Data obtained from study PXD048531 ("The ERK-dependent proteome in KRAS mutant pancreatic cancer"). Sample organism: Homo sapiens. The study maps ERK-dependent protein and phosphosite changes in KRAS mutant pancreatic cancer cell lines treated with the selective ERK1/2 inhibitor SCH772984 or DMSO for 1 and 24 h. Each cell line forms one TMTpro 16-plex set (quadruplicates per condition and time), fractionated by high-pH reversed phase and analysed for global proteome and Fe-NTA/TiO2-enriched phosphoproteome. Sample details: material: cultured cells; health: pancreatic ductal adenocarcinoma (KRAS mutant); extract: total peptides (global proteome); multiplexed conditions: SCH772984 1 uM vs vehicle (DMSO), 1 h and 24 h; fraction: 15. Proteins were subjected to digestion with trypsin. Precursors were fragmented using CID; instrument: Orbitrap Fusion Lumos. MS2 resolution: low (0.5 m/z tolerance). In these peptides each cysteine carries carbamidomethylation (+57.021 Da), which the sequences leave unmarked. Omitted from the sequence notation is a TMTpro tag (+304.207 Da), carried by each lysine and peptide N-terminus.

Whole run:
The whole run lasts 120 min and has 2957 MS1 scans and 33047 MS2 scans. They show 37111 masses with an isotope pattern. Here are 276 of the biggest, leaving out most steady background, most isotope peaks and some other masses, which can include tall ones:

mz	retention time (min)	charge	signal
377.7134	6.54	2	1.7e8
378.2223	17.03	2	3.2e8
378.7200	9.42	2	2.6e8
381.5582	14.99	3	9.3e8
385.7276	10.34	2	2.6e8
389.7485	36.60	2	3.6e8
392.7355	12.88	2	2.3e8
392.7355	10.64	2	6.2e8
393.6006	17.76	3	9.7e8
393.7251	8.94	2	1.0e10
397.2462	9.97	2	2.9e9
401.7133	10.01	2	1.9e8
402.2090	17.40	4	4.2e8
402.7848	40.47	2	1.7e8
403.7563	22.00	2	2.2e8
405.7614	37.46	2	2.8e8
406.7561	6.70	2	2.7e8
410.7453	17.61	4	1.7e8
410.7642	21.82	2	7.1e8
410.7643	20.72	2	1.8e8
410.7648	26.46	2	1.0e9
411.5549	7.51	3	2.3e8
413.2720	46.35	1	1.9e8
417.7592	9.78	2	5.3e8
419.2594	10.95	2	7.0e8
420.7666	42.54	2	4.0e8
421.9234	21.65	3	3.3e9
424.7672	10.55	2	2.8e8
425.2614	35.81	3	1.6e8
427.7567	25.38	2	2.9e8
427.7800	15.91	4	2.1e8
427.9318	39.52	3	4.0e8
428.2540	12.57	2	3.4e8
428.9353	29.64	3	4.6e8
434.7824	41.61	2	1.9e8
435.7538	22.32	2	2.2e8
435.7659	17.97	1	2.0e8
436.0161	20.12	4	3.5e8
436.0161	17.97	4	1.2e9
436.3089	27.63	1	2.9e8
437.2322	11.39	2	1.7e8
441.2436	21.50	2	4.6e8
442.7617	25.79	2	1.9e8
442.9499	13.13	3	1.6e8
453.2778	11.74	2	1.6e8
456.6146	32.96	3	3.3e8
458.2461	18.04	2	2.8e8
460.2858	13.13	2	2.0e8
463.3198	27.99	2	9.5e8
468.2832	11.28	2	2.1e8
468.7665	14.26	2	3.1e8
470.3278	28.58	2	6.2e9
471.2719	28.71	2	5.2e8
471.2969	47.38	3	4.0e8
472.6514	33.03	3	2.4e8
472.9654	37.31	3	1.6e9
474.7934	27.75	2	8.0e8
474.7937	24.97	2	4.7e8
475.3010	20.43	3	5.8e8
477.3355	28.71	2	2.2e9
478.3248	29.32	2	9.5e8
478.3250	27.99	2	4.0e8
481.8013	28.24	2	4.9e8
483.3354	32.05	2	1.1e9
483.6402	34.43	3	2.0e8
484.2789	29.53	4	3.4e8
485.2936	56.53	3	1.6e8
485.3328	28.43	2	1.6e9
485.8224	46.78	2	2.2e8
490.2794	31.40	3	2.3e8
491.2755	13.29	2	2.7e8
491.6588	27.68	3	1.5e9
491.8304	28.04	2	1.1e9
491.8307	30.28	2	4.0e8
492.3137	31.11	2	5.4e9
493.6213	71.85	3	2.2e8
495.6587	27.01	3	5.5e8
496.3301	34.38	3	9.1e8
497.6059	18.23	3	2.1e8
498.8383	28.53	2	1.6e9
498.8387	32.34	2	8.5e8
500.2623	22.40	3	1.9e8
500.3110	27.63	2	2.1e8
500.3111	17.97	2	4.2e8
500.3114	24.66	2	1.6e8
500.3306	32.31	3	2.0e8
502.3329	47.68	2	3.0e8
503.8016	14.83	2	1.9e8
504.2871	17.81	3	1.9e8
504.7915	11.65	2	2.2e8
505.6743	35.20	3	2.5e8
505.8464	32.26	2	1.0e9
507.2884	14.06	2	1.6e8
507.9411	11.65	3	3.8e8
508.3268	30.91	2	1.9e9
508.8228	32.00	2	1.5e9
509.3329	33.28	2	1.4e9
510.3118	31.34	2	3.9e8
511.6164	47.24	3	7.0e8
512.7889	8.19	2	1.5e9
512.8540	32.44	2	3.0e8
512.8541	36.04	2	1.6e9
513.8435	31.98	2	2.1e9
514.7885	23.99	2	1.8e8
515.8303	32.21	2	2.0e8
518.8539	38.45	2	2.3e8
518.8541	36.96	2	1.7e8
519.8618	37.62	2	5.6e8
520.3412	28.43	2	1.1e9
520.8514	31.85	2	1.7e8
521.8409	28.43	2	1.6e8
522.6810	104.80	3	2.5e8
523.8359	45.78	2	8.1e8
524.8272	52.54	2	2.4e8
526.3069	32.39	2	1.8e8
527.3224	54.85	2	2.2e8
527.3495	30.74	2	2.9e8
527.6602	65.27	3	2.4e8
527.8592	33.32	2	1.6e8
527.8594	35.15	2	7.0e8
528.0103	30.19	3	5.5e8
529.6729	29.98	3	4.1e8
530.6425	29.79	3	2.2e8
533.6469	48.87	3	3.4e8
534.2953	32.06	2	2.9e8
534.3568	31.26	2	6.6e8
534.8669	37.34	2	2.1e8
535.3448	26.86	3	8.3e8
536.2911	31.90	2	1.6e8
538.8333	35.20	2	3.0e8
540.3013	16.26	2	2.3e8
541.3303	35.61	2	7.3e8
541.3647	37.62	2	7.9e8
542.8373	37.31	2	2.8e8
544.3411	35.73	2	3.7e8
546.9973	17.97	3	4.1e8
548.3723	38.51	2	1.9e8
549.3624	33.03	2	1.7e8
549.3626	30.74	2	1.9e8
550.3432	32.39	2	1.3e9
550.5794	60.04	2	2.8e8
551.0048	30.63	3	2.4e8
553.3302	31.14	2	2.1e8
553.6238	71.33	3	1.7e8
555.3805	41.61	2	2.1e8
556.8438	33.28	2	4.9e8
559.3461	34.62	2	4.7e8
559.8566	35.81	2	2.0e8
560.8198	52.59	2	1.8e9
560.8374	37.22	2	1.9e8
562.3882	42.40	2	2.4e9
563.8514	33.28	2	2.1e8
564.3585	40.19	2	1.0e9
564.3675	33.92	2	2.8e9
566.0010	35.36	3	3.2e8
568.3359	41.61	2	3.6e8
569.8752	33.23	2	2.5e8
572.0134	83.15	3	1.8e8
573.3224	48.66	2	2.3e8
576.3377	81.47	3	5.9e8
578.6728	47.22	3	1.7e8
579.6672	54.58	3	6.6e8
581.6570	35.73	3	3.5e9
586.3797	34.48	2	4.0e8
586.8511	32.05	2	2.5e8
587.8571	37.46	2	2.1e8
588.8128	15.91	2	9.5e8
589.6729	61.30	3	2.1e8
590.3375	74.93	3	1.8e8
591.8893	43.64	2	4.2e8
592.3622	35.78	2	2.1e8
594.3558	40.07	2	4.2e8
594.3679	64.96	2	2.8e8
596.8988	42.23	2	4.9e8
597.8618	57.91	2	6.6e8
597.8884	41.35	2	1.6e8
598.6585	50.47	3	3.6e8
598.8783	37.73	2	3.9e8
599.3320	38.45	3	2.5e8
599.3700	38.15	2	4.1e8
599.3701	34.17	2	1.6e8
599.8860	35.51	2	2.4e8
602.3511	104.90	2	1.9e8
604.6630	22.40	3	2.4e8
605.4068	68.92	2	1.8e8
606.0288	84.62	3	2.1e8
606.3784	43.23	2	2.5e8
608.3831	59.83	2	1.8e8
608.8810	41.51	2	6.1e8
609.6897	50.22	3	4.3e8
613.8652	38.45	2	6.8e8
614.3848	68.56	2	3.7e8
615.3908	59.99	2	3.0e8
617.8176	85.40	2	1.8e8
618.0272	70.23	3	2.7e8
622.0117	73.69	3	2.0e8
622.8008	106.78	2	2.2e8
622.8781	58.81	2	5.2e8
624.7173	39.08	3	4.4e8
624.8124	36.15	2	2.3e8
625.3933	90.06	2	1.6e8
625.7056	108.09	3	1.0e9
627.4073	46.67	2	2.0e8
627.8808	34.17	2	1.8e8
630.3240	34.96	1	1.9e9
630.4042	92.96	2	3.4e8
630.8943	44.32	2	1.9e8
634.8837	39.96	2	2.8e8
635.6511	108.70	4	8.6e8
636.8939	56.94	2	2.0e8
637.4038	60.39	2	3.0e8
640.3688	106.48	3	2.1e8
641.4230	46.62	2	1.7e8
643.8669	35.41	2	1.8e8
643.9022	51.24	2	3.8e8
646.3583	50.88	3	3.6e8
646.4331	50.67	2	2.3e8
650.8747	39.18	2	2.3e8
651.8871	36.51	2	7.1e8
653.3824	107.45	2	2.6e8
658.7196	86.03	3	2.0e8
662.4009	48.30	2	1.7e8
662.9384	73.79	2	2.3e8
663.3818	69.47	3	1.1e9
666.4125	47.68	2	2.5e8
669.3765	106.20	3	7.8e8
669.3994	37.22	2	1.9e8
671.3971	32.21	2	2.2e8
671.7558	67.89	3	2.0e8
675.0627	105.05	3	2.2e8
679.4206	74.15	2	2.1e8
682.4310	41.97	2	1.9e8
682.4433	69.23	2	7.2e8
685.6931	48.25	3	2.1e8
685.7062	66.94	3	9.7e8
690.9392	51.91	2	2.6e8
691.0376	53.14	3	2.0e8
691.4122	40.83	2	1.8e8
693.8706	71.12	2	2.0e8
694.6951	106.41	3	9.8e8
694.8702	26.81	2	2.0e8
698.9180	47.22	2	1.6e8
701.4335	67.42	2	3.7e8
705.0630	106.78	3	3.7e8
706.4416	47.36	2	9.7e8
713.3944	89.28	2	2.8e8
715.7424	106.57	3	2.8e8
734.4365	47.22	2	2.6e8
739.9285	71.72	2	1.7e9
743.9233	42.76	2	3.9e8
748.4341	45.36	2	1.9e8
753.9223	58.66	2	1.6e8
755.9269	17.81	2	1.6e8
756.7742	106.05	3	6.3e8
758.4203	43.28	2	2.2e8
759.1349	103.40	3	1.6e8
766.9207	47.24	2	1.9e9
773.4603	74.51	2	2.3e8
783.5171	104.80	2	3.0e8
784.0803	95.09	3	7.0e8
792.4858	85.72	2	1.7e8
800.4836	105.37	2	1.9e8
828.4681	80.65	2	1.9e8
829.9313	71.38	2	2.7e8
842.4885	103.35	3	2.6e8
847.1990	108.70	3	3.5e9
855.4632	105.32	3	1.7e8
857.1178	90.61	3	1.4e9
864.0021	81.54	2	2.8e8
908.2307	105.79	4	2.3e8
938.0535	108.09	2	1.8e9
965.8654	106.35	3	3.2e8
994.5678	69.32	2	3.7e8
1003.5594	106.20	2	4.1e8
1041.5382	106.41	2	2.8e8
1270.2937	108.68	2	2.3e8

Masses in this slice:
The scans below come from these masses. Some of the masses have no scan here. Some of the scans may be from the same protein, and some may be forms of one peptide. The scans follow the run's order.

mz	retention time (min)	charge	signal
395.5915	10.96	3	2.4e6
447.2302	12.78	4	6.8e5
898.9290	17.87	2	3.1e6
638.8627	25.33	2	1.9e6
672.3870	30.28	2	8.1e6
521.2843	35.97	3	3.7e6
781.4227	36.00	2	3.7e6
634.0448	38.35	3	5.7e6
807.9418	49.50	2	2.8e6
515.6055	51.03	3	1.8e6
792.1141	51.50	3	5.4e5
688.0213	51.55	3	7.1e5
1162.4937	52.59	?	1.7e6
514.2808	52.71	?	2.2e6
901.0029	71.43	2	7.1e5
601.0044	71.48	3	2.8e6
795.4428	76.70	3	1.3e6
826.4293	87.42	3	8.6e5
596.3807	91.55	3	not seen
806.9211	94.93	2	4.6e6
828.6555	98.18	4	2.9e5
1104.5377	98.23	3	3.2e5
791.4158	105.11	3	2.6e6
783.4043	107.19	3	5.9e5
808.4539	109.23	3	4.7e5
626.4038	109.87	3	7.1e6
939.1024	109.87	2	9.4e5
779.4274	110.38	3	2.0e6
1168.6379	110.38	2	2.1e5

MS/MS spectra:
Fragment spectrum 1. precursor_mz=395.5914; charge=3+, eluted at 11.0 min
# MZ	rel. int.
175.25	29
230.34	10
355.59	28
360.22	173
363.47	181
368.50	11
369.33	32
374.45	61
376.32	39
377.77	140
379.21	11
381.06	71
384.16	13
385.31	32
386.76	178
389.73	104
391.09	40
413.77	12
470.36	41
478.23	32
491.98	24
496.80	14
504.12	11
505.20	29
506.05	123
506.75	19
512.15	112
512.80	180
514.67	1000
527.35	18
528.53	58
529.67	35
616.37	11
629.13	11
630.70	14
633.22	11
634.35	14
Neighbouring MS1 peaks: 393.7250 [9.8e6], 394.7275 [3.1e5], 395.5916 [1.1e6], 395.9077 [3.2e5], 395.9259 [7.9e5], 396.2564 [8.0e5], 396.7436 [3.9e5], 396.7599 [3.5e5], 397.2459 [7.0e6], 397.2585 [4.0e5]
Matches: unassigned

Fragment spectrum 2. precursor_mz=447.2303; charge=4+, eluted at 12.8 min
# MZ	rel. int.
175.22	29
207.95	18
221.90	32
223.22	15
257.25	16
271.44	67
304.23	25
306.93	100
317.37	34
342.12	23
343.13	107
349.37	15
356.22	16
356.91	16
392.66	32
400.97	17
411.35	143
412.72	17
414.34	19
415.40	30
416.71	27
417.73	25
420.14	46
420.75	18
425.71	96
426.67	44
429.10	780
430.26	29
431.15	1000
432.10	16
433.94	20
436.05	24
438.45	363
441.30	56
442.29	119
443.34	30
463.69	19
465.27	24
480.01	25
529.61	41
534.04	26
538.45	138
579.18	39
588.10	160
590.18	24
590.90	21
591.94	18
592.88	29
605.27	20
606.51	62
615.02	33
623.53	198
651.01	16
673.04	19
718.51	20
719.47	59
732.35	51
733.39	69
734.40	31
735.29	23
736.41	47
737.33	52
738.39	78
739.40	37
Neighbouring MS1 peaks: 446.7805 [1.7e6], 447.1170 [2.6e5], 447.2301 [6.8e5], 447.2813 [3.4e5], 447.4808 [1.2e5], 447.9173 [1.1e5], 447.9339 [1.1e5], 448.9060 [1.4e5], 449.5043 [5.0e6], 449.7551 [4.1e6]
Matches:
- HVAVTNMNEHSSR, probability 98%
From: Kinesin-1 heavy chain (KIF5B, P33176) (or a close relative)
Explained peaks:
* 306.93 = b3(2+)
* 431.15 = y7(2+)
* 442.29 = b1
* 443.34 = b1+i
* 538.45 = y9(2+)
* 588.10 = y10(2+)
* 623.53 = y11(2+)
* 719.47 = b10(2+)

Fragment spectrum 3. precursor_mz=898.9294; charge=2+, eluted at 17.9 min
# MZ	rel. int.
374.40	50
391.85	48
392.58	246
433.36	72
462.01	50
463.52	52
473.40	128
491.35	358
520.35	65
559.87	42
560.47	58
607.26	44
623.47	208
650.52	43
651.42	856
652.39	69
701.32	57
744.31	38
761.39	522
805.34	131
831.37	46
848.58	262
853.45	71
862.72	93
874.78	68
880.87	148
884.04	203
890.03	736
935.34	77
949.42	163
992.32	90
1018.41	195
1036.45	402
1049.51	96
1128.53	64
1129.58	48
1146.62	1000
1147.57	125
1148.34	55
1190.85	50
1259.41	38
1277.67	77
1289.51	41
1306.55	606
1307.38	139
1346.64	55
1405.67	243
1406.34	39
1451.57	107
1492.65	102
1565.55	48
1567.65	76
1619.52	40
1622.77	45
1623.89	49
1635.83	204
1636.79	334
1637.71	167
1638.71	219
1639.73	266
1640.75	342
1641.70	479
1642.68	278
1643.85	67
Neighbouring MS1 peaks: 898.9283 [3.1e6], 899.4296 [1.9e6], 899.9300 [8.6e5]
Matches:
- SVCPGGSSPGSSSGGGR, probability 99%
From: Ankyrin repeat domain-containing protein SOWAHC (SOWAHC, Q53LP3)
Explained peaks:
* 392.58 = b1
* 433.36 = y5
* 463.52 = a2
* 473.40 = b2-18
* 491.35 = b2
* 520.35 = y6
* 607.26 = y7
* 623.47 = a3
* 651.42 = b3
* 652.39 = b3+i
* 744.31 = y9-17
* 761.39 = y9
* 805.34 = b5
* 831.37 = y10-17
* 848.58 = y10
* 862.72 = b6
* 890.03 = precursor-18(2+)
* 935.34 = y11
* 949.42 = b7
* 992.32 = y12
* 1018.41 = b8-18
* 1036.45 = b8
* 1049.51 = y13
* 1128.53 = y14-18
* 1146.62 = y14
* 1147.57 = y14+i
* 1190.85 = b10
* 1277.67 = b11
* 1289.51 = y15-17
* 1306.55 = y15
* 1307.38 = y15+i
* 1346.64 = b12-18
* 1405.67 = y16
* 1451.57 = b13
* 1622.77 = b16
* 1623.89 = b16+i

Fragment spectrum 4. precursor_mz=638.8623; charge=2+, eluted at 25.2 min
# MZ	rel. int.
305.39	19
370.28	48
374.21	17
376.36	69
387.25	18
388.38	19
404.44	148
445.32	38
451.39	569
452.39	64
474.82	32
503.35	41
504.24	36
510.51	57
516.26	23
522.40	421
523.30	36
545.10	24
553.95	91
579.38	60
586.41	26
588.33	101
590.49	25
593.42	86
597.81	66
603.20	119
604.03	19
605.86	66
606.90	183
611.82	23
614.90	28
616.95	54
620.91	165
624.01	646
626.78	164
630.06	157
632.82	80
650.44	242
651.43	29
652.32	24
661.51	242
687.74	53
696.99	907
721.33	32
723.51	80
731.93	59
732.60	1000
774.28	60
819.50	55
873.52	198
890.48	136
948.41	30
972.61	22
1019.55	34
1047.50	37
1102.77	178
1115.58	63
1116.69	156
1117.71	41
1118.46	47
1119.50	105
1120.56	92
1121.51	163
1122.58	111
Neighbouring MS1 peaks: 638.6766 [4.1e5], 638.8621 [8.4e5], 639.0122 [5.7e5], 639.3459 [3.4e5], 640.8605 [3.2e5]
Matches:
- VVSTQAPDR, probability 90%
From: GPI-anchor transamidase component GPAA1 (GPAA1, O43292)
Explained peaks:
* 370.28 = y3-17
* 376.36 = a1
* 387.25 = y3
* 404.44 = b1
* 503.35 = b2
* 586.41 = y5
* 590.49 = b3
* 630.06 = precursor-18(2+)
* 819.50 = b5
* 873.52 = y8
* 890.48 = b6
* 1102.77 = b8

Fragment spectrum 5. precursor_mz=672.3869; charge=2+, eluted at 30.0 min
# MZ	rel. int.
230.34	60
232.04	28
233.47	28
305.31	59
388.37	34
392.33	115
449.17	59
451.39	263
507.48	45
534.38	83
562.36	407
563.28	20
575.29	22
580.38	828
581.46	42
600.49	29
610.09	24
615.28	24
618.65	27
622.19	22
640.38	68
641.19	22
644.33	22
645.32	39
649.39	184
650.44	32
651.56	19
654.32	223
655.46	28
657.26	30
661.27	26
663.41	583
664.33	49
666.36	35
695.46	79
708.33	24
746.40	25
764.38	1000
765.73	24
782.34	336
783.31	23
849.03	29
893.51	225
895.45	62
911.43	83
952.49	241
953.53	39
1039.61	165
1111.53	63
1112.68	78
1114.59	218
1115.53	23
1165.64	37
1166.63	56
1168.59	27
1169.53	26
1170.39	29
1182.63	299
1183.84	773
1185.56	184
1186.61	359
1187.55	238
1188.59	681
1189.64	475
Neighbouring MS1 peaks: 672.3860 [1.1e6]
Matches:
- SGISDEK, probability 99%
From: Protein diaphanous homolog 2 (DIAPH2, O60879)
Explained peaks:
* 392.33 = b1
* 449.17 = b2
* 451.39 = y1
* 534.38 = a3
* 562.36 = b3
* 580.38 = y2
* 581.46 = y2+i
* 649.39 = b4
* 650.44 = b4+i
* 663.41 = precursor-18(2+)
* 695.46 = y3
* 746.40 = b5-18
* 764.38 = b5
* 782.34 = y4
* 783.31 = y4+i
* 893.51 = b6
* 895.45 = y5
* 952.49 = y6
* 953.53 = y6+i

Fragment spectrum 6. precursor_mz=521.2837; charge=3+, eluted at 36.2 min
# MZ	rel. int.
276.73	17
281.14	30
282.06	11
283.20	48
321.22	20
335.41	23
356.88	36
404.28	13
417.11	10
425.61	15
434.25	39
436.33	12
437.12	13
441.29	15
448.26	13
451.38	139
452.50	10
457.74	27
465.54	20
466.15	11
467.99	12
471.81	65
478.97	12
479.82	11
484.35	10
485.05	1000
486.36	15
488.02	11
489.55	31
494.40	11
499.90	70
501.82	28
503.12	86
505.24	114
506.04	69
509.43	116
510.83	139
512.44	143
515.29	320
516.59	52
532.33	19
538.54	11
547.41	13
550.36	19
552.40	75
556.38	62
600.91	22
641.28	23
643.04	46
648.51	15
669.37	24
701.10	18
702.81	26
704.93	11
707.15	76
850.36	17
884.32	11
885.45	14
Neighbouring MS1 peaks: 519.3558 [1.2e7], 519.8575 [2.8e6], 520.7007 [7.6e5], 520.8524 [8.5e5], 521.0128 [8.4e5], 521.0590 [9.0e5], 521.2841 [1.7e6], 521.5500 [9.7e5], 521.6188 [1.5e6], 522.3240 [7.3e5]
Matches:
- TLESDCTK, probability 90%
From: Conserved oligomeric Golgi complex subunit 4 (COG4, Q9H9E3)
Explained peaks:
* 356.88 = y3(2+)
* 434.25 = y1-17
* 451.38 = y1
* 452.50 = y1+i
* 457.74 = y5(2+)
* 515.29 = precursor-18(3+)
* 552.40 = y2
* 556.38 = b7(2+)

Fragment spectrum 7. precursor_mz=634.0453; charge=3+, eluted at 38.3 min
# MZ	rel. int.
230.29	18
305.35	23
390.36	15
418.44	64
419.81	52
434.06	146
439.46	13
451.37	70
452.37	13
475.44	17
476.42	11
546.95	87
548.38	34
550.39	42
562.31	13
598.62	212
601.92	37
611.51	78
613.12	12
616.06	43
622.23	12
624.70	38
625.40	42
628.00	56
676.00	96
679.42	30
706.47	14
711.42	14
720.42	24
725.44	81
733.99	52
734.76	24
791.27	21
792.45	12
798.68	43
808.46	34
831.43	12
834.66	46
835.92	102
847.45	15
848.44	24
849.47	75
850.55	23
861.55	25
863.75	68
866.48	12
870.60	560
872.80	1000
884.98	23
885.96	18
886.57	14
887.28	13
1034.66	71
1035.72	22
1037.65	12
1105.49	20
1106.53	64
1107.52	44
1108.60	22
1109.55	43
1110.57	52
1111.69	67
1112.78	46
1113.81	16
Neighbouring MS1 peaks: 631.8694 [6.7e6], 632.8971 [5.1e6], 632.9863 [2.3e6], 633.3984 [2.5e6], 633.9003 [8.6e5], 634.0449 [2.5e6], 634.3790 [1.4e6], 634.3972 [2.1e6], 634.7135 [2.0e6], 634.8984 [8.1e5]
Matches:
- EKPEEEVK, probability 99%
From: Spliceosome-associated protein CWC27 homolog (CWC27, Q6UX04)
Explained peaks:
* 434.06 = b2(2+) or b1
* 451.37 = y1
* 452.37 = y1+i
* 546.95 = b4(2+)
* 550.39 = y2
* 611.51 = b5(2+)
* 676.00 = b6(2+)
* 679.42 = y3
* 733.99 = y7(2+)
* 808.46 = y4
* 1034.66 = y6
* 1035.72 = y6+i

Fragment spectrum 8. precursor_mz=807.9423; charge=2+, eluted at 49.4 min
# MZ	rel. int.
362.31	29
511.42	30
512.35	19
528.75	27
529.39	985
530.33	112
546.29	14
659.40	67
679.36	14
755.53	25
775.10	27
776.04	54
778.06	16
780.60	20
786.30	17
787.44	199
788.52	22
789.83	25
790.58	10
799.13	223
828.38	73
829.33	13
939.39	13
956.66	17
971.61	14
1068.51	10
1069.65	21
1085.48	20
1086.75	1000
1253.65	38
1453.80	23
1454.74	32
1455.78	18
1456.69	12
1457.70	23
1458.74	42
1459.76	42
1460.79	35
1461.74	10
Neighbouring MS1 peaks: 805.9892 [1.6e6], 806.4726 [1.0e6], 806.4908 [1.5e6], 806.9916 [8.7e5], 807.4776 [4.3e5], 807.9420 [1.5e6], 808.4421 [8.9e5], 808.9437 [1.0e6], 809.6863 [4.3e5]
Matches:
- GPSLQPSDPSLGR, probability 99%
From: Centrosomal protein 20 (CEP20, Q96NB1)
Explained peaks:
* 362.31 = b1
* 511.42 = y5-18
* 529.39 = y5
* 530.33 = y5+i
* 659.40 = b4
* 787.44 = b5
* 788.52 = b5+i
* 799.13 = precursor-18(2+)
* 828.38 = y8
* 829.33 = y8+i
* 971.61 = b7
* 1086.75 = b8

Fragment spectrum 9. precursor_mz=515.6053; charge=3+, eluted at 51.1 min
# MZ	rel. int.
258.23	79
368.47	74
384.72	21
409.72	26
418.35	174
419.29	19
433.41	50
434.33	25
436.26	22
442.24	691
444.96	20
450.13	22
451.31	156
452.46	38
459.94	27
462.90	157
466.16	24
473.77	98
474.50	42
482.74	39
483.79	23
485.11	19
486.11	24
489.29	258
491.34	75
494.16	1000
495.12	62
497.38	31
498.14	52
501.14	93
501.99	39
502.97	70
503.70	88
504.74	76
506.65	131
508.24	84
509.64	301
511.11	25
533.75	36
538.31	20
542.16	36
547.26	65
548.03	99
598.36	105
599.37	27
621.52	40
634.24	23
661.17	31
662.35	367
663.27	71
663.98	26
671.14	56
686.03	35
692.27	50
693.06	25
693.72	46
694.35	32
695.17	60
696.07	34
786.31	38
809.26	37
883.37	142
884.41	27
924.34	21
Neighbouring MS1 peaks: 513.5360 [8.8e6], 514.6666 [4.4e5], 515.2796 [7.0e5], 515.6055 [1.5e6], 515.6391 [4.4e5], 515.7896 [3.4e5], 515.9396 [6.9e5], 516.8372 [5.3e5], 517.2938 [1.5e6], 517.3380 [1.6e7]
Matches:
- LPFPDETHER, probability 99%
From: GPI-anchor transamidase component GPAA1 (GPAA1, O43292)
Explained peaks:
* 418.35 = b1
* 419.29 = b1+i
* 442.24 = y7(2+)
* 506.65 = y8-18(2+)
* 509.64 = precursor-18(3+)
* 542.16 = y4
* 662.35 = b3
* 663.27 = b3+i
* 786.31 = y6
* 883.37 = y7
* 884.41 = y7+i

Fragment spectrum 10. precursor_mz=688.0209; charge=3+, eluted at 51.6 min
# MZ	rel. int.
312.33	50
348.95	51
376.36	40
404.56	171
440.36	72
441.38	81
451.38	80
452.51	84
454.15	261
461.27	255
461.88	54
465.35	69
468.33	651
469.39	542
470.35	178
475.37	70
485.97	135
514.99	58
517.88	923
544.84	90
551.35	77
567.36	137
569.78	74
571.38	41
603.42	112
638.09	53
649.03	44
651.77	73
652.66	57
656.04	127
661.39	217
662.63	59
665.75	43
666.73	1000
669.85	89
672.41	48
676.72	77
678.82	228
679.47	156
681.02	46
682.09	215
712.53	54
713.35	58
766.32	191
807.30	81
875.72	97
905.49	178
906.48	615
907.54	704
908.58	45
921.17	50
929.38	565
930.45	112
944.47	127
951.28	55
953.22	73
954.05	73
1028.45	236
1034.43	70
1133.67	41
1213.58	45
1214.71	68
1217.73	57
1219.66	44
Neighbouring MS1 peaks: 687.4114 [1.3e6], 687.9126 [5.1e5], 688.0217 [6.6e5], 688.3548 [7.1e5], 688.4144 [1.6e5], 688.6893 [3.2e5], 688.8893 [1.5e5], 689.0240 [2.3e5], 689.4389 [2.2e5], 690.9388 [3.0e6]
Matches:
- VM[Oxidation]QQNLVYYQYHR, probability 99%
From: Cartilage-associated protein (CRTAP, O75718)
Explained peaks:
* 312.33 = y2
* 376.36 = a1
* 461.27 = b5(2+)
* 465.35 = y6(2+)
* 475.37 = y3
* 514.99 = y7(2+)
* 517.88 = b6(2+)
* 551.35 = b2
* 567.36 = b7(2+)
* 571.38 = y8(2+)
* 603.42 = y4
* 649.03 = b8(2+)
* 661.39 = b3-18
* 679.47 = b3
* 682.09 = precursor-18(3+)
* 766.32 = y5
* 807.30 = b4
* 929.38 = y6
* 930.45 = y6+i
* 944.47 = b12(2+)
* 1028.45 = y7
* 1034.43 = b6
* 1133.67 = b7

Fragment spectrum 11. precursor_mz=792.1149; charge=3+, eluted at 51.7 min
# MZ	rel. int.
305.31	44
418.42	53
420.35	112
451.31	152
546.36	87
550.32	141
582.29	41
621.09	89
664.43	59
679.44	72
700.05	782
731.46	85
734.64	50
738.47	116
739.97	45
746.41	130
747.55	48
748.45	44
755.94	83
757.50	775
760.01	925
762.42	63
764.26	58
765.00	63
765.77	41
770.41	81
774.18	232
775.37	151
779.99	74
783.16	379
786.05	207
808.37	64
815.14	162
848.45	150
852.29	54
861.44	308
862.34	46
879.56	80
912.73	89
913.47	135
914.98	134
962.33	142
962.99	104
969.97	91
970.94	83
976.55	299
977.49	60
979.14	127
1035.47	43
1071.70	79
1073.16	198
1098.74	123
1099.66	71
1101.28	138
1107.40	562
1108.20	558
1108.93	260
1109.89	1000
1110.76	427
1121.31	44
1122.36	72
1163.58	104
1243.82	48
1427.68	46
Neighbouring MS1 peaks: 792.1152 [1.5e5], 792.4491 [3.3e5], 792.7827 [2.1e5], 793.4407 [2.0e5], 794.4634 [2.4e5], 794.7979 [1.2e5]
Matches:
- LQAEN[Deamidated]DASKEEVK, probability 99%
From: Kinesin-1 heavy chain (KIF5B, P33176)
Explained peaks:
* 418.42 = b1
* 451.31 = y1
* 546.36 = b2
* 550.32 = y2
* 621.09 = y5(2+)
* 664.43 = y6(2+)
* 679.44 = y3
* 700.05 = y7(2+)
* 746.41 = b4
* 747.55 = b4+i
* 757.50 = y8(2+)
* 786.05 = precursor-18(3+)
* 808.37 = y4
* 815.14 = y9(2+)
* 848.45 = b10(2+)
* 861.44 = b5
* 862.34 = b5+i
* 879.56 = y10(2+)
* 913.47 = b11(2+)
* 914.98 = y11(2+)
* 962.33 = b12(2+)
* 969.97 = y12-18(2+)
* 976.55 = b6
* 977.49 = b6+i
* 979.14 = y12(2+)

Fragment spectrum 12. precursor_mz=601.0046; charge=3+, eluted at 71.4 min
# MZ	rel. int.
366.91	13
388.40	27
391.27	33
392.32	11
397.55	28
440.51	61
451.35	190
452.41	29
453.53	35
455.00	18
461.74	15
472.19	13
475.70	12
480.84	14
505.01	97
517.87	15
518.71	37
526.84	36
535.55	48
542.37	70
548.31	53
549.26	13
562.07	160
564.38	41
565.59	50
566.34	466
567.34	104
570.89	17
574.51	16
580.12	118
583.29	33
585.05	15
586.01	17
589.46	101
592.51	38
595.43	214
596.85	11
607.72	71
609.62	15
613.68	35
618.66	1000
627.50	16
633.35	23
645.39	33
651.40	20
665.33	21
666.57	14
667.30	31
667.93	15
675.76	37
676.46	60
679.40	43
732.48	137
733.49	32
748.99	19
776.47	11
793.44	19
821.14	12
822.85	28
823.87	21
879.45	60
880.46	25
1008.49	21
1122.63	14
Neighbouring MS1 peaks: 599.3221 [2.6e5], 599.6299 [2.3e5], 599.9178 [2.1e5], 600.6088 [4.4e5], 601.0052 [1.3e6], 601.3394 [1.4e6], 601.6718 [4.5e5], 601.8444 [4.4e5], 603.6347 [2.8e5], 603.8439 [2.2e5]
Matches:
- QEAVFENLDK, probability 99%
From: Sulfide:quinone oxidoreductase, mitochondrial (SQOR, Q9Y6N5)
Explained peaks:
* 451.35 = y1
* 452.41 = y1+i
* 505.01 = b6(2+)
* 548.31 = y2-18
* 549.26 = y2-18+i
* 562.07 = b7(2+)
* 566.34 = y2
* 567.34 = y2+i
* 595.43 = precursor-18(3+)
* 618.66 = b8(2+)
* 633.35 = b3
* 679.40 = y3
* 732.48 = b4
* 733.49 = b4+i
* 879.45 = b5
* 880.46 = b5+i
* 1008.49 = b6

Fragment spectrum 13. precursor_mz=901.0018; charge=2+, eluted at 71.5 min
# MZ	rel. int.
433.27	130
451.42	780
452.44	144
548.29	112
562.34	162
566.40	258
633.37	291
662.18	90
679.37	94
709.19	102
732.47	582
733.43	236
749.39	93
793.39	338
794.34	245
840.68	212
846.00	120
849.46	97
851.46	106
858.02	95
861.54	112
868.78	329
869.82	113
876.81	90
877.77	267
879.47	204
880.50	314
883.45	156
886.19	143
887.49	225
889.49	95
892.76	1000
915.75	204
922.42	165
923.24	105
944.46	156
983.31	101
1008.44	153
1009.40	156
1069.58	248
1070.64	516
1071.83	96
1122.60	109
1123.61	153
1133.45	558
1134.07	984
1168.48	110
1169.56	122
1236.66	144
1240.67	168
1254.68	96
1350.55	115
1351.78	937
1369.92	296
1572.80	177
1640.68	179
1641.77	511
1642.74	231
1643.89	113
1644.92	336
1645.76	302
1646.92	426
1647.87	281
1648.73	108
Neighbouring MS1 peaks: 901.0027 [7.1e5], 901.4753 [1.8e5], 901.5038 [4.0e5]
Same neutral mass as scan 12, at another charge and at about the same time. Recurring here: scan 12's b3, b4, b5, b6, y1, y2 and y3.
Matches:
- QEAVFENLDK, probability 99%
From: Sulfide:quinone oxidoreductase, mitochondrial (SQOR, Q9Y6N5)
Explained peaks:
* 433.27 = b1
* 451.42 = y1
* 452.44 = y1+i
* 562.34 = b2
* 566.40 = y2
* 633.37 = b3
* 679.37 = y3
* 732.47 = b4
* 733.43 = b4+i
* 793.39 = y4
* 861.54 = b5-18
* 879.47 = b5
* 922.42 = y5
* 923.24 = y5+i
* 1008.44 = b6
* 1069.58 = y6
* 1122.60 = b7
* 1351.78 = y9-17

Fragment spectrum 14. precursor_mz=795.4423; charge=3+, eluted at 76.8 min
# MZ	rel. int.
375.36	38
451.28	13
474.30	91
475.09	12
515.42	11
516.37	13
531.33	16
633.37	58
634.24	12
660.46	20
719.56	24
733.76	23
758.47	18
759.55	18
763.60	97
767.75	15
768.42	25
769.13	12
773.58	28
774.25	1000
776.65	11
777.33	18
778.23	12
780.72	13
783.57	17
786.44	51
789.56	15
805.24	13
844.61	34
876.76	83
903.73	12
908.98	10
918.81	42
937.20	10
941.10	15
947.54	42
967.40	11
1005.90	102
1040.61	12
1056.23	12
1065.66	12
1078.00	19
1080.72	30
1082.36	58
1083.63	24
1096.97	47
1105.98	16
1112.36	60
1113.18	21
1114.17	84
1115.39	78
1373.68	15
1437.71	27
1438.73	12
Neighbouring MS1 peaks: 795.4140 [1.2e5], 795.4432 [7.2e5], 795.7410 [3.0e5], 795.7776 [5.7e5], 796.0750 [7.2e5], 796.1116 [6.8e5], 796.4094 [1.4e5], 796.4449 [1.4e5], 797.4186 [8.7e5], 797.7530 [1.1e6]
Matches:
- PIKPM[Oxidation]QFLGDEETVR, probability 98%
From: Phosphoglycerate mutase 1 (PGAM1, P18669)
Explained peaks:
* 375.36 = y3
* 474.30 = b3(2+)
* 633.37 = y5
* 634.24 = y5+i
* 660.46 = b6(2+)
* 719.56 = y12(2+)
* 876.76 = b10(2+)
* 947.54 = b3
* 1005.90 = b12(2+)
* 1437.71 = y12
* 1438.73 = y12+i

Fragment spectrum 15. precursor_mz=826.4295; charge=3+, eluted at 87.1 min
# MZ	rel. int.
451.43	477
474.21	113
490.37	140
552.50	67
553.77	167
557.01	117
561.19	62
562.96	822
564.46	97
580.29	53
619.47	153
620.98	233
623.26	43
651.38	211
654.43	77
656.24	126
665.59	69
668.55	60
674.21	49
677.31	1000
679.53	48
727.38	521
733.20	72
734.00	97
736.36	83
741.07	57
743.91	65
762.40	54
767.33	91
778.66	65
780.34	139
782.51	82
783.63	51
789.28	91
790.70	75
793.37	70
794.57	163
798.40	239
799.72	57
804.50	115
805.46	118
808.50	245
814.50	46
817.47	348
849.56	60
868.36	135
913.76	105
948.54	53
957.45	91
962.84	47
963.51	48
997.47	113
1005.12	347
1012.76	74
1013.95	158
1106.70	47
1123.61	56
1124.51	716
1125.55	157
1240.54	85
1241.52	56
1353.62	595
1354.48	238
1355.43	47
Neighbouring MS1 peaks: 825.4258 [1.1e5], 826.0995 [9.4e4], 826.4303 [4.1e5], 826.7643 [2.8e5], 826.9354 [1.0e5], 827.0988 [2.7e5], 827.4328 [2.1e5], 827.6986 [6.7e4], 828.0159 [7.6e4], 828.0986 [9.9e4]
Matches:
- YADLTEDQLPSCESLK, probability 99%
From: Phosphoglycerate mutase 1 (PGAM1, P18669)
Explained peaks:
* 451.43 = y1
* 562.96 = y7(2+)
* 564.46 = y2
* 619.47 = y8(2+)
* 620.98 = b8(2+)
* 651.38 = y3
* 677.31 = b9(2+)
* 741.07 = y10(2+)
* 762.40 = y4-18
* 767.33 = b4
* 780.34 = y4
* 805.46 = y11(2+)
* 849.56 = b12(2+)
* 868.36 = b5
* 913.76 = b13(2+)
* 948.54 = b14-18(2+)
* 957.45 = b14(2+)
* 997.47 = b6
* 1005.12 = b15-18(2+) or y15(2+)
* 1013.95 = b15(2+)
* 1124.51 = y7
* 1125.55 = y7+i
* 1240.54 = b8
* 1241.52 = b8+i
* 1353.62 = b9
* 1354.48 = b9+i

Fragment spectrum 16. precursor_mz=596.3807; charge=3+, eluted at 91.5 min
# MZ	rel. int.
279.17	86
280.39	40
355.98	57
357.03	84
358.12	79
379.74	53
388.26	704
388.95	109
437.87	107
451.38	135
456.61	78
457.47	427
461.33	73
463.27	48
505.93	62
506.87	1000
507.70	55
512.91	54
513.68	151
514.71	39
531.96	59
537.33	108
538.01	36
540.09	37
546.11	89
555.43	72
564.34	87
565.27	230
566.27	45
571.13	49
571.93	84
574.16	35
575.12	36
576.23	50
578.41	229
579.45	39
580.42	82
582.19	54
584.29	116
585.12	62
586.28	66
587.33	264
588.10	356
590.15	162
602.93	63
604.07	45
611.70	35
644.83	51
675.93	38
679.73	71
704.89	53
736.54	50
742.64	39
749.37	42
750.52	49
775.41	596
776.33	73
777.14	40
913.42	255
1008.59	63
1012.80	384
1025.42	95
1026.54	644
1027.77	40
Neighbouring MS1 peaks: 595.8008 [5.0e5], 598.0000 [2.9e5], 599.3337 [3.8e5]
Matches:
- VEPALVVPINK, probability 65%
- anything else, probability 35%
From: Rhotekin-2 (RTKN2, Q8IZC4), if the peptide is right
Explained peaks:
* 388.26 = y4(2+)
* 437.87 = y5(2+)
* 451.38 = y1
* 457.47 = b6(2+)
* 506.87 = b7(2+)
* 555.43 = b8(2+)
* 565.27 = y2
* 566.27 = y2+i
* 775.41 = y4
* 776.33 = y4+i
* 913.42 = b6
* 1012.80 = b7

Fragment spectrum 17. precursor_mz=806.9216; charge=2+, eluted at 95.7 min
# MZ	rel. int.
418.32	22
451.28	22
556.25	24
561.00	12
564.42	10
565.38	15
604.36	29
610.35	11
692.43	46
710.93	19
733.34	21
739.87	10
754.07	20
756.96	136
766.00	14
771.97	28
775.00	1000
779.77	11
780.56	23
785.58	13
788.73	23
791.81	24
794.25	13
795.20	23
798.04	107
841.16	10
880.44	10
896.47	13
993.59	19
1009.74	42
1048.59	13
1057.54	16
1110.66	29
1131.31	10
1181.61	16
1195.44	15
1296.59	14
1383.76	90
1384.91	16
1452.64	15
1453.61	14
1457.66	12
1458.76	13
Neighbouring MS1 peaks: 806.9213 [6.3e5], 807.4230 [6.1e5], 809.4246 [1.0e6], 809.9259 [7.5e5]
Matches:
- IM[Oxidation]YLSEAYFR, probability 90%
From: Sulfide:quinone oxidoreductase, mitochondrial (SQOR, Q9Y6N5)
Explained peaks:
* 418.32 = b1
* 556.25 = y4
* 798.04 = precursor-18(2+)
* 1057.54 = b6
* 1110.66 = b7-18

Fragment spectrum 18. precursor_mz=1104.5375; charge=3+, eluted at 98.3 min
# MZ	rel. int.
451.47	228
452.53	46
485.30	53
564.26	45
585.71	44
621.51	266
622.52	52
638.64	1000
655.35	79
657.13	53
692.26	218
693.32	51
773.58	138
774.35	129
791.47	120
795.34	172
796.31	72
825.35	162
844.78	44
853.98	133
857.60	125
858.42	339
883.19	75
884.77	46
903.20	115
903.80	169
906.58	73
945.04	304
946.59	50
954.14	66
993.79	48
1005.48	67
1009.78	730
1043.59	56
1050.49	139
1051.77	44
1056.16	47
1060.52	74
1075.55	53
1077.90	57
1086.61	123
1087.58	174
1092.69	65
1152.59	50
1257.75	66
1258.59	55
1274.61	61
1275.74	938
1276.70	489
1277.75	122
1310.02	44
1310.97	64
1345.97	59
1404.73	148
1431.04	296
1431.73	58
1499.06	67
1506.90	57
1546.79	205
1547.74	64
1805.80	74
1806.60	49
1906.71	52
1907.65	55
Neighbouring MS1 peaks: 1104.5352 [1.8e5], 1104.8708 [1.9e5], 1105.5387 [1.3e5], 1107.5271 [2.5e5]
Matches:
- MTEEPLM[Oxidation]CAYCVTEPGAGSDVAGIK selected as M+1, probability 95%
From: Medium-chain specific acyl-CoA dehydrogenase, mitochondrial (ACADM, P11310)
Explained peaks:
* 451.47 = y1
* 452.53 = y1+i
* 564.26 = y2
* 621.51 = y3
* 622.52 = y3+i
* 638.64 = y11(2+)
* 692.26 = y4 or b9(2+)
* 773.58 = y5-18
* 791.47 = y5
* 795.34 = b4
* 796.31 = b4+i
* 853.98 = b11(2+)
* 883.19 = y15(2+)
* 903.80 = b12(2+)
* 906.58 = y6
* 945.04 = b13-18(2+)
* 954.14 = b13(2+)
* 1005.48 = b6
* 1009.78 = b14-18(2+)
* 1050.49 = y8
* 1086.61 = b16-18(2+)
* 1152.59 = b7
* 1257.75 = y11-18
* 1275.74 = y11
* 1276.70 = y11+i
* 1310.02 = b21(2+)
* 1404.73 = y12
* 1431.04 = b24(2+)
* 1546.79 = b10
* 1547.74 = b10+i
* 1805.80 = b12
* 1806.60 = b12+i
* 1906.71 = b13
* 1907.65 = b13+i

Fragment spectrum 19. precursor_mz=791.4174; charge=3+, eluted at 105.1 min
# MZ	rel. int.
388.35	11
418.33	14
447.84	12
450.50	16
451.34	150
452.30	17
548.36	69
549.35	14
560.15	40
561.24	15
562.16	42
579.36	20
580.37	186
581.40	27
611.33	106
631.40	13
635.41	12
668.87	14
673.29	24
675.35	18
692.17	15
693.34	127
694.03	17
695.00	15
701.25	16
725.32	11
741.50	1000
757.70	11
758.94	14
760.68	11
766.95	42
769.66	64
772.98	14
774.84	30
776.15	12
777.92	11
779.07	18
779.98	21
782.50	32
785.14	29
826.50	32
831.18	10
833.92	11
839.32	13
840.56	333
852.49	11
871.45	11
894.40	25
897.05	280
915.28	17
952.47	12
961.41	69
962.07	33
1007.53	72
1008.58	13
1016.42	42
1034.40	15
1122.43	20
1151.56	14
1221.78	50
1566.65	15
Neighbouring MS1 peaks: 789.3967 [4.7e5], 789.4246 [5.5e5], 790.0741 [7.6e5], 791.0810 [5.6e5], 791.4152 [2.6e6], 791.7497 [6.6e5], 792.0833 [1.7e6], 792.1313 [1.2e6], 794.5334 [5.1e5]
Matches:
- LGCCVIDVDDDILEK, probability 99%
From: Threonine synthase-like 1 (THNSL1, Q8IYQ7)
Explained peaks:
* 451.34 = y1
* 452.30 = y1+i
* 580.37 = y2
* 581.40 = y2+i
* 611.33 = b8(2+)
* 693.34 = y3
* 774.84 = b11-18(2+)
* 840.56 = b12(2+)
* 894.40 = b5
* 897.05 = b13(2+)
* 961.41 = b14(2+)
* 1007.53 = b6
* 1008.58 = b6+i
* 1122.43 = b7
* 1151.56 = y7
* 1221.78 = b8

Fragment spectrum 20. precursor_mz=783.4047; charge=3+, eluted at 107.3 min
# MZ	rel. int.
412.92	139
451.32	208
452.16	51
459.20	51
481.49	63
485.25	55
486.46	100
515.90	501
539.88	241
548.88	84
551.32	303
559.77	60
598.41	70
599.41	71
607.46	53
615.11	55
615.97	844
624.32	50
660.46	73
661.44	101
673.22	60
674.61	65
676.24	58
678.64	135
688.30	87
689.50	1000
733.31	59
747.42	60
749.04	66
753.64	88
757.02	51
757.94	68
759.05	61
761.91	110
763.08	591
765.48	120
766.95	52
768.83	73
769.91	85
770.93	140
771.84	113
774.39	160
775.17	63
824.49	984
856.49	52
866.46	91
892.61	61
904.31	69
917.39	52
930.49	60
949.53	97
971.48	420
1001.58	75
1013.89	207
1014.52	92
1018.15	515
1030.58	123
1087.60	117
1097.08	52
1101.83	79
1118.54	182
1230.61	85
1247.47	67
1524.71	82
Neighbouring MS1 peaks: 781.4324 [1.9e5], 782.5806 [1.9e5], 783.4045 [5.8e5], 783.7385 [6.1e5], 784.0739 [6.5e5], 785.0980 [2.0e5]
Matches:
- LQQENLAEFFPQNYFR, probability 99%
From: Telomere length regulation protein TEL2 homolog (TELO2, Q9Y4R8)
Explained peaks:
* 412.92 = y6(2+)
* 485.25 = y3
* 486.46 = y7(2+)
* 515.90 = b6(2+)
* 551.32 = b7(2+) or y8-17(2+)
* 559.77 = y8(2+)
* 599.41 = y4
* 615.97 = b8(2+)
* 624.32 = y9(2+)
* 674.61 = b3
* 689.50 = b9(2+)
* 763.08 = b10(2+)
* 824.49 = y6
* 866.46 = b12-18(2+)
* 917.39 = b5
* 971.48 = y7
* 1013.89 = b14(2+)
* 1030.58 = b6
* 1087.60 = b15(2+)
* 1118.54 = y8
* 1230.61 = b8
* 1247.47 = y9
* 1524.71 = b10

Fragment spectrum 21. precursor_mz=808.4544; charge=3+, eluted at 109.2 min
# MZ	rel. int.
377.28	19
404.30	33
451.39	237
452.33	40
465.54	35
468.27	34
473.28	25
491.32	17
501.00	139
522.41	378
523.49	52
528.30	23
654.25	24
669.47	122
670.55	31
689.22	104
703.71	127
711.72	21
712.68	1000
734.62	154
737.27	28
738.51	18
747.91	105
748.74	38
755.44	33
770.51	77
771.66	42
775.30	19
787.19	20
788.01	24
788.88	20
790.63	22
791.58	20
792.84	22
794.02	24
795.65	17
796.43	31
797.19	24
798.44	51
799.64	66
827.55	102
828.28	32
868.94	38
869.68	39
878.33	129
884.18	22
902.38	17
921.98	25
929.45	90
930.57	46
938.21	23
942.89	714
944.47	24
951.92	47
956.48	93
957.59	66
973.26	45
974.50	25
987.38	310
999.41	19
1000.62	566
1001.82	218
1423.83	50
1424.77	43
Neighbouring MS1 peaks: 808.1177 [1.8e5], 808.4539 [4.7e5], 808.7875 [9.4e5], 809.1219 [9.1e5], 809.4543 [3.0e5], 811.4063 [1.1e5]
Matches:
- VSPPLMAPPCIWTFAK, probability 99%
From: Protein TMED8 (TMED8, Q6PL24)
Explained peaks:
* 404.30 = b1
* 451.39 = y1
* 452.33 = y1+i
* 473.28 = b2-18
* 491.32 = b2
* 501.00 = b7(2+)
* 522.41 = y2
* 523.49 = y2+i
* 669.47 = y3
* 670.55 = y3+i
* 712.68 = y9(2+)
* 734.62 = b11(2+)
* 747.91 = y10(2+)
* 770.51 = y4
* 771.66 = y4+i
* 798.44 = b5
* 827.55 = b12(2+)
* 878.33 = b13(2+)
* 929.45 = b6
* 930.57 = b6+i
* 942.89 = b14-18(2+)
* 956.48 = y5
* 957.59 = y5+i
* 987.38 = b15(2+)
* 1000.62 = b7
* 1423.83 = y9
* 1424.77 = y9+i

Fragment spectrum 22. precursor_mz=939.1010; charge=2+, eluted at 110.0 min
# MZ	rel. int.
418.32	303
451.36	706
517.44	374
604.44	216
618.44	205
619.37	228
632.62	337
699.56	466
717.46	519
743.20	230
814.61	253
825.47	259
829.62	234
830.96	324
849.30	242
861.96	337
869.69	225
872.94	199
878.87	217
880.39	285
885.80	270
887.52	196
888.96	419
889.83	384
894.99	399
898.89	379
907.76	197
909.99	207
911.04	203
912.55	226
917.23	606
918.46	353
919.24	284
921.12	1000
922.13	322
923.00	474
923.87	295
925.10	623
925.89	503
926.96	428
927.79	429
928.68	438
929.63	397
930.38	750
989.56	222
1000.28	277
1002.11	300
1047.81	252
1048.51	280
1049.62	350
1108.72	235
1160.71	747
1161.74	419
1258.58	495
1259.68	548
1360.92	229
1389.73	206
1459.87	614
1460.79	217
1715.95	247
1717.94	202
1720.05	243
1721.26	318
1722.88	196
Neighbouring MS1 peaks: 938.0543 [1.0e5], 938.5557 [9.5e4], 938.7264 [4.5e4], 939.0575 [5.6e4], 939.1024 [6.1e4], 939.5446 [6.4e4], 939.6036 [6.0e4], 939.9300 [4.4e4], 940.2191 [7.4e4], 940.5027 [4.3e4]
Matches:
- LVSIPELLSAVK, probability 95%
From: Ubiquitin carboxyl-terminal hydrolase 24 (USP24, Q9UPU5)
Explained peaks:
* 418.32 = b1
* 451.36 = y1
* 517.44 = b2
* 604.44 = b3
* 699.56 = b4-18
* 717.46 = b4
* 814.61 = b5
* 930.38 = precursor-18(2+)
* 1160.71 = y8
* 1161.74 = y8+i
* 1360.92 = y10
* 1459.87 = y11
* 1460.79 = y11+i

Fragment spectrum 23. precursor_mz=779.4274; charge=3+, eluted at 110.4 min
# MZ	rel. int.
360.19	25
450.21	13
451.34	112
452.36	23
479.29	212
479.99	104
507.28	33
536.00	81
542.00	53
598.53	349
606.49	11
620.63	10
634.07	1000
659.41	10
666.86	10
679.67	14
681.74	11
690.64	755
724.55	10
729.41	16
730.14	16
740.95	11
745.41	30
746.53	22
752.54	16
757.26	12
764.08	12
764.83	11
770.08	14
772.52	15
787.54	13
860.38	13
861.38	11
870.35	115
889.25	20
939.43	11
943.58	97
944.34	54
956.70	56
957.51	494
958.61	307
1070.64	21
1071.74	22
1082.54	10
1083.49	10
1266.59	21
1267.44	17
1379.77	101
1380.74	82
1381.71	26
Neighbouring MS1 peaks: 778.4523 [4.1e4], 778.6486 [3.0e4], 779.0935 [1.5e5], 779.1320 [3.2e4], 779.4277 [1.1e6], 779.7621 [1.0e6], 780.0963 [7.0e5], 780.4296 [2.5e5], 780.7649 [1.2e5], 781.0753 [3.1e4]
Matches:
- TSITDMELALPDFFK, probability 99%
From: Cartilage-associated protein (CRTAP, O75718)
Explained peaks:
* 451.34 = y1
* 452.36 = y1+i
* 479.29 = y5(2+)
* 536.00 = y6(2+)
* 542.00 = b7(2+)
* 598.53 = b8(2+) or y2
* 634.07 = b9(2+)
* 690.64 = b10(2+)
* 745.41 = y3
* 870.35 = b13(2+)
* 943.58 = b14(2+)
* 957.51 = y5
* 958.61 = y5+i
* 1070.64 = y6
* 1082.54 = b7
* 1266.59 = b9
* 1267.44 = b9+i
* 1379.77 = b10
* 1380.74 = b10+i

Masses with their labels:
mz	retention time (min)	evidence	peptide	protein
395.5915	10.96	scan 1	unknown	-
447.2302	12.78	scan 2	HVAVTNMNEHSSR	KIF5B (or a close relative)
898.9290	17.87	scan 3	SVCPGGSSPGSSSGGGR	SOWAHC
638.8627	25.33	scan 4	VVSTQAPDR	GPAA1
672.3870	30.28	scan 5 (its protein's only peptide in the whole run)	SGISDEK	DIAPH2 (rests on one peptide)
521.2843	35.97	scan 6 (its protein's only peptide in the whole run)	TLESDCTK	COG4 (rests on one peptide)
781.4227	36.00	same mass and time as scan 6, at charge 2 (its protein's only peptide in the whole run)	TLESDCTK	COG4 (rests on one peptide)
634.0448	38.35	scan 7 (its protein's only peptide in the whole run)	EKPEEEVK	CWC27 (rests on one peptide)
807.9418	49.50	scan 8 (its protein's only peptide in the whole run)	GPSLQPSDPSLGR	CEP20 (rests on one peptide)
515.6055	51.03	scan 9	LPFPDETHER	GPAA1
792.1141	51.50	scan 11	LQAEN[Deamidated]DASKEEVK	KIF5B
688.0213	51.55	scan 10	VM[Oxidation]QQNLVYYQYHR	CRTAP
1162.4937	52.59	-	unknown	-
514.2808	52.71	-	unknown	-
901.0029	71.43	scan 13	QEAVFENLDK	SQOR
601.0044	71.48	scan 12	QEAVFENLDK	SQOR
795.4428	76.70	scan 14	PIKPM[Oxidation]QFLGDEETVR	PGAM1
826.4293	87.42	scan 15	YADLTEDQLPSCESLK	PGAM1
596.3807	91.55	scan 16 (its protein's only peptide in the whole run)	VEPALVVPINK (uncertain)	RTKN2, if the peptide is right (rests on one peptide)
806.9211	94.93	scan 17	IM[Oxidation]YLSEAYFR	SQOR
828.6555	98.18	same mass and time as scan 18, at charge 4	MTEEPLM[Oxidation]CAYCVTEPGAGSDVAGIK selected as M+1	ACADM
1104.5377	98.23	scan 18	MTEEPLM[Oxidation]CAYCVTEPGAGSDVAGIK selected as M+1	ACADM
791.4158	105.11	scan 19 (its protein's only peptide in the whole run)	LGCCVIDVDDDILEK	THNSL1 (rests on one peptide)
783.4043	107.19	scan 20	LQQENLAEFFPQNYFR	TELO2
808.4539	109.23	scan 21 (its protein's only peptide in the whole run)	VSPPLMAPPCIWTFAK	TMED8 (rests on one peptide)
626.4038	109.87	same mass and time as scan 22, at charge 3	LVSIPELLSAVK	USP24
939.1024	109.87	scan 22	LVSIPELLSAVK	USP24
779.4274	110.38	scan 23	TSITDMELALPDFFK	CRTAP
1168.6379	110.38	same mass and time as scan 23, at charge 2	TSITDMELALPDFFK	CRTAP

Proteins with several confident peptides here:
- Scans 2 and 11: 2 peptides of Kinesin-1 heavy chain (KIF5B, P33176). These scans cover residues 191-203 and 477-489 of its 963 residues. 1 of the peptides could also come from a close relative.
- Scans 4 and 9: 2 peptides of GPI-anchor transamidase component GPAA1 (GPAA1, O43292). These scans cover residues 112-121 and 485-493 of its 621 residues.
- Scans 10 and 23: 2 peptides of Cartilage-associated protein (CRTAP, O75718). These scans cover residues 224-238 and 330-342 of its 401 residues.
- Scans 12, 13 and 17: 2 peptides of Sulfide:quinone oxidoreductase, mitochondrial (SQOR, Q9Y6N5). These scans cover residues 208-217 and 271-280 of its 450 residues.
- Scans 14 and 15: 2 peptides of Phosphoglycerate mutase 1 (PGAM1, P18669). These scans cover residues 142-157 and 226-240 of its 254 residues.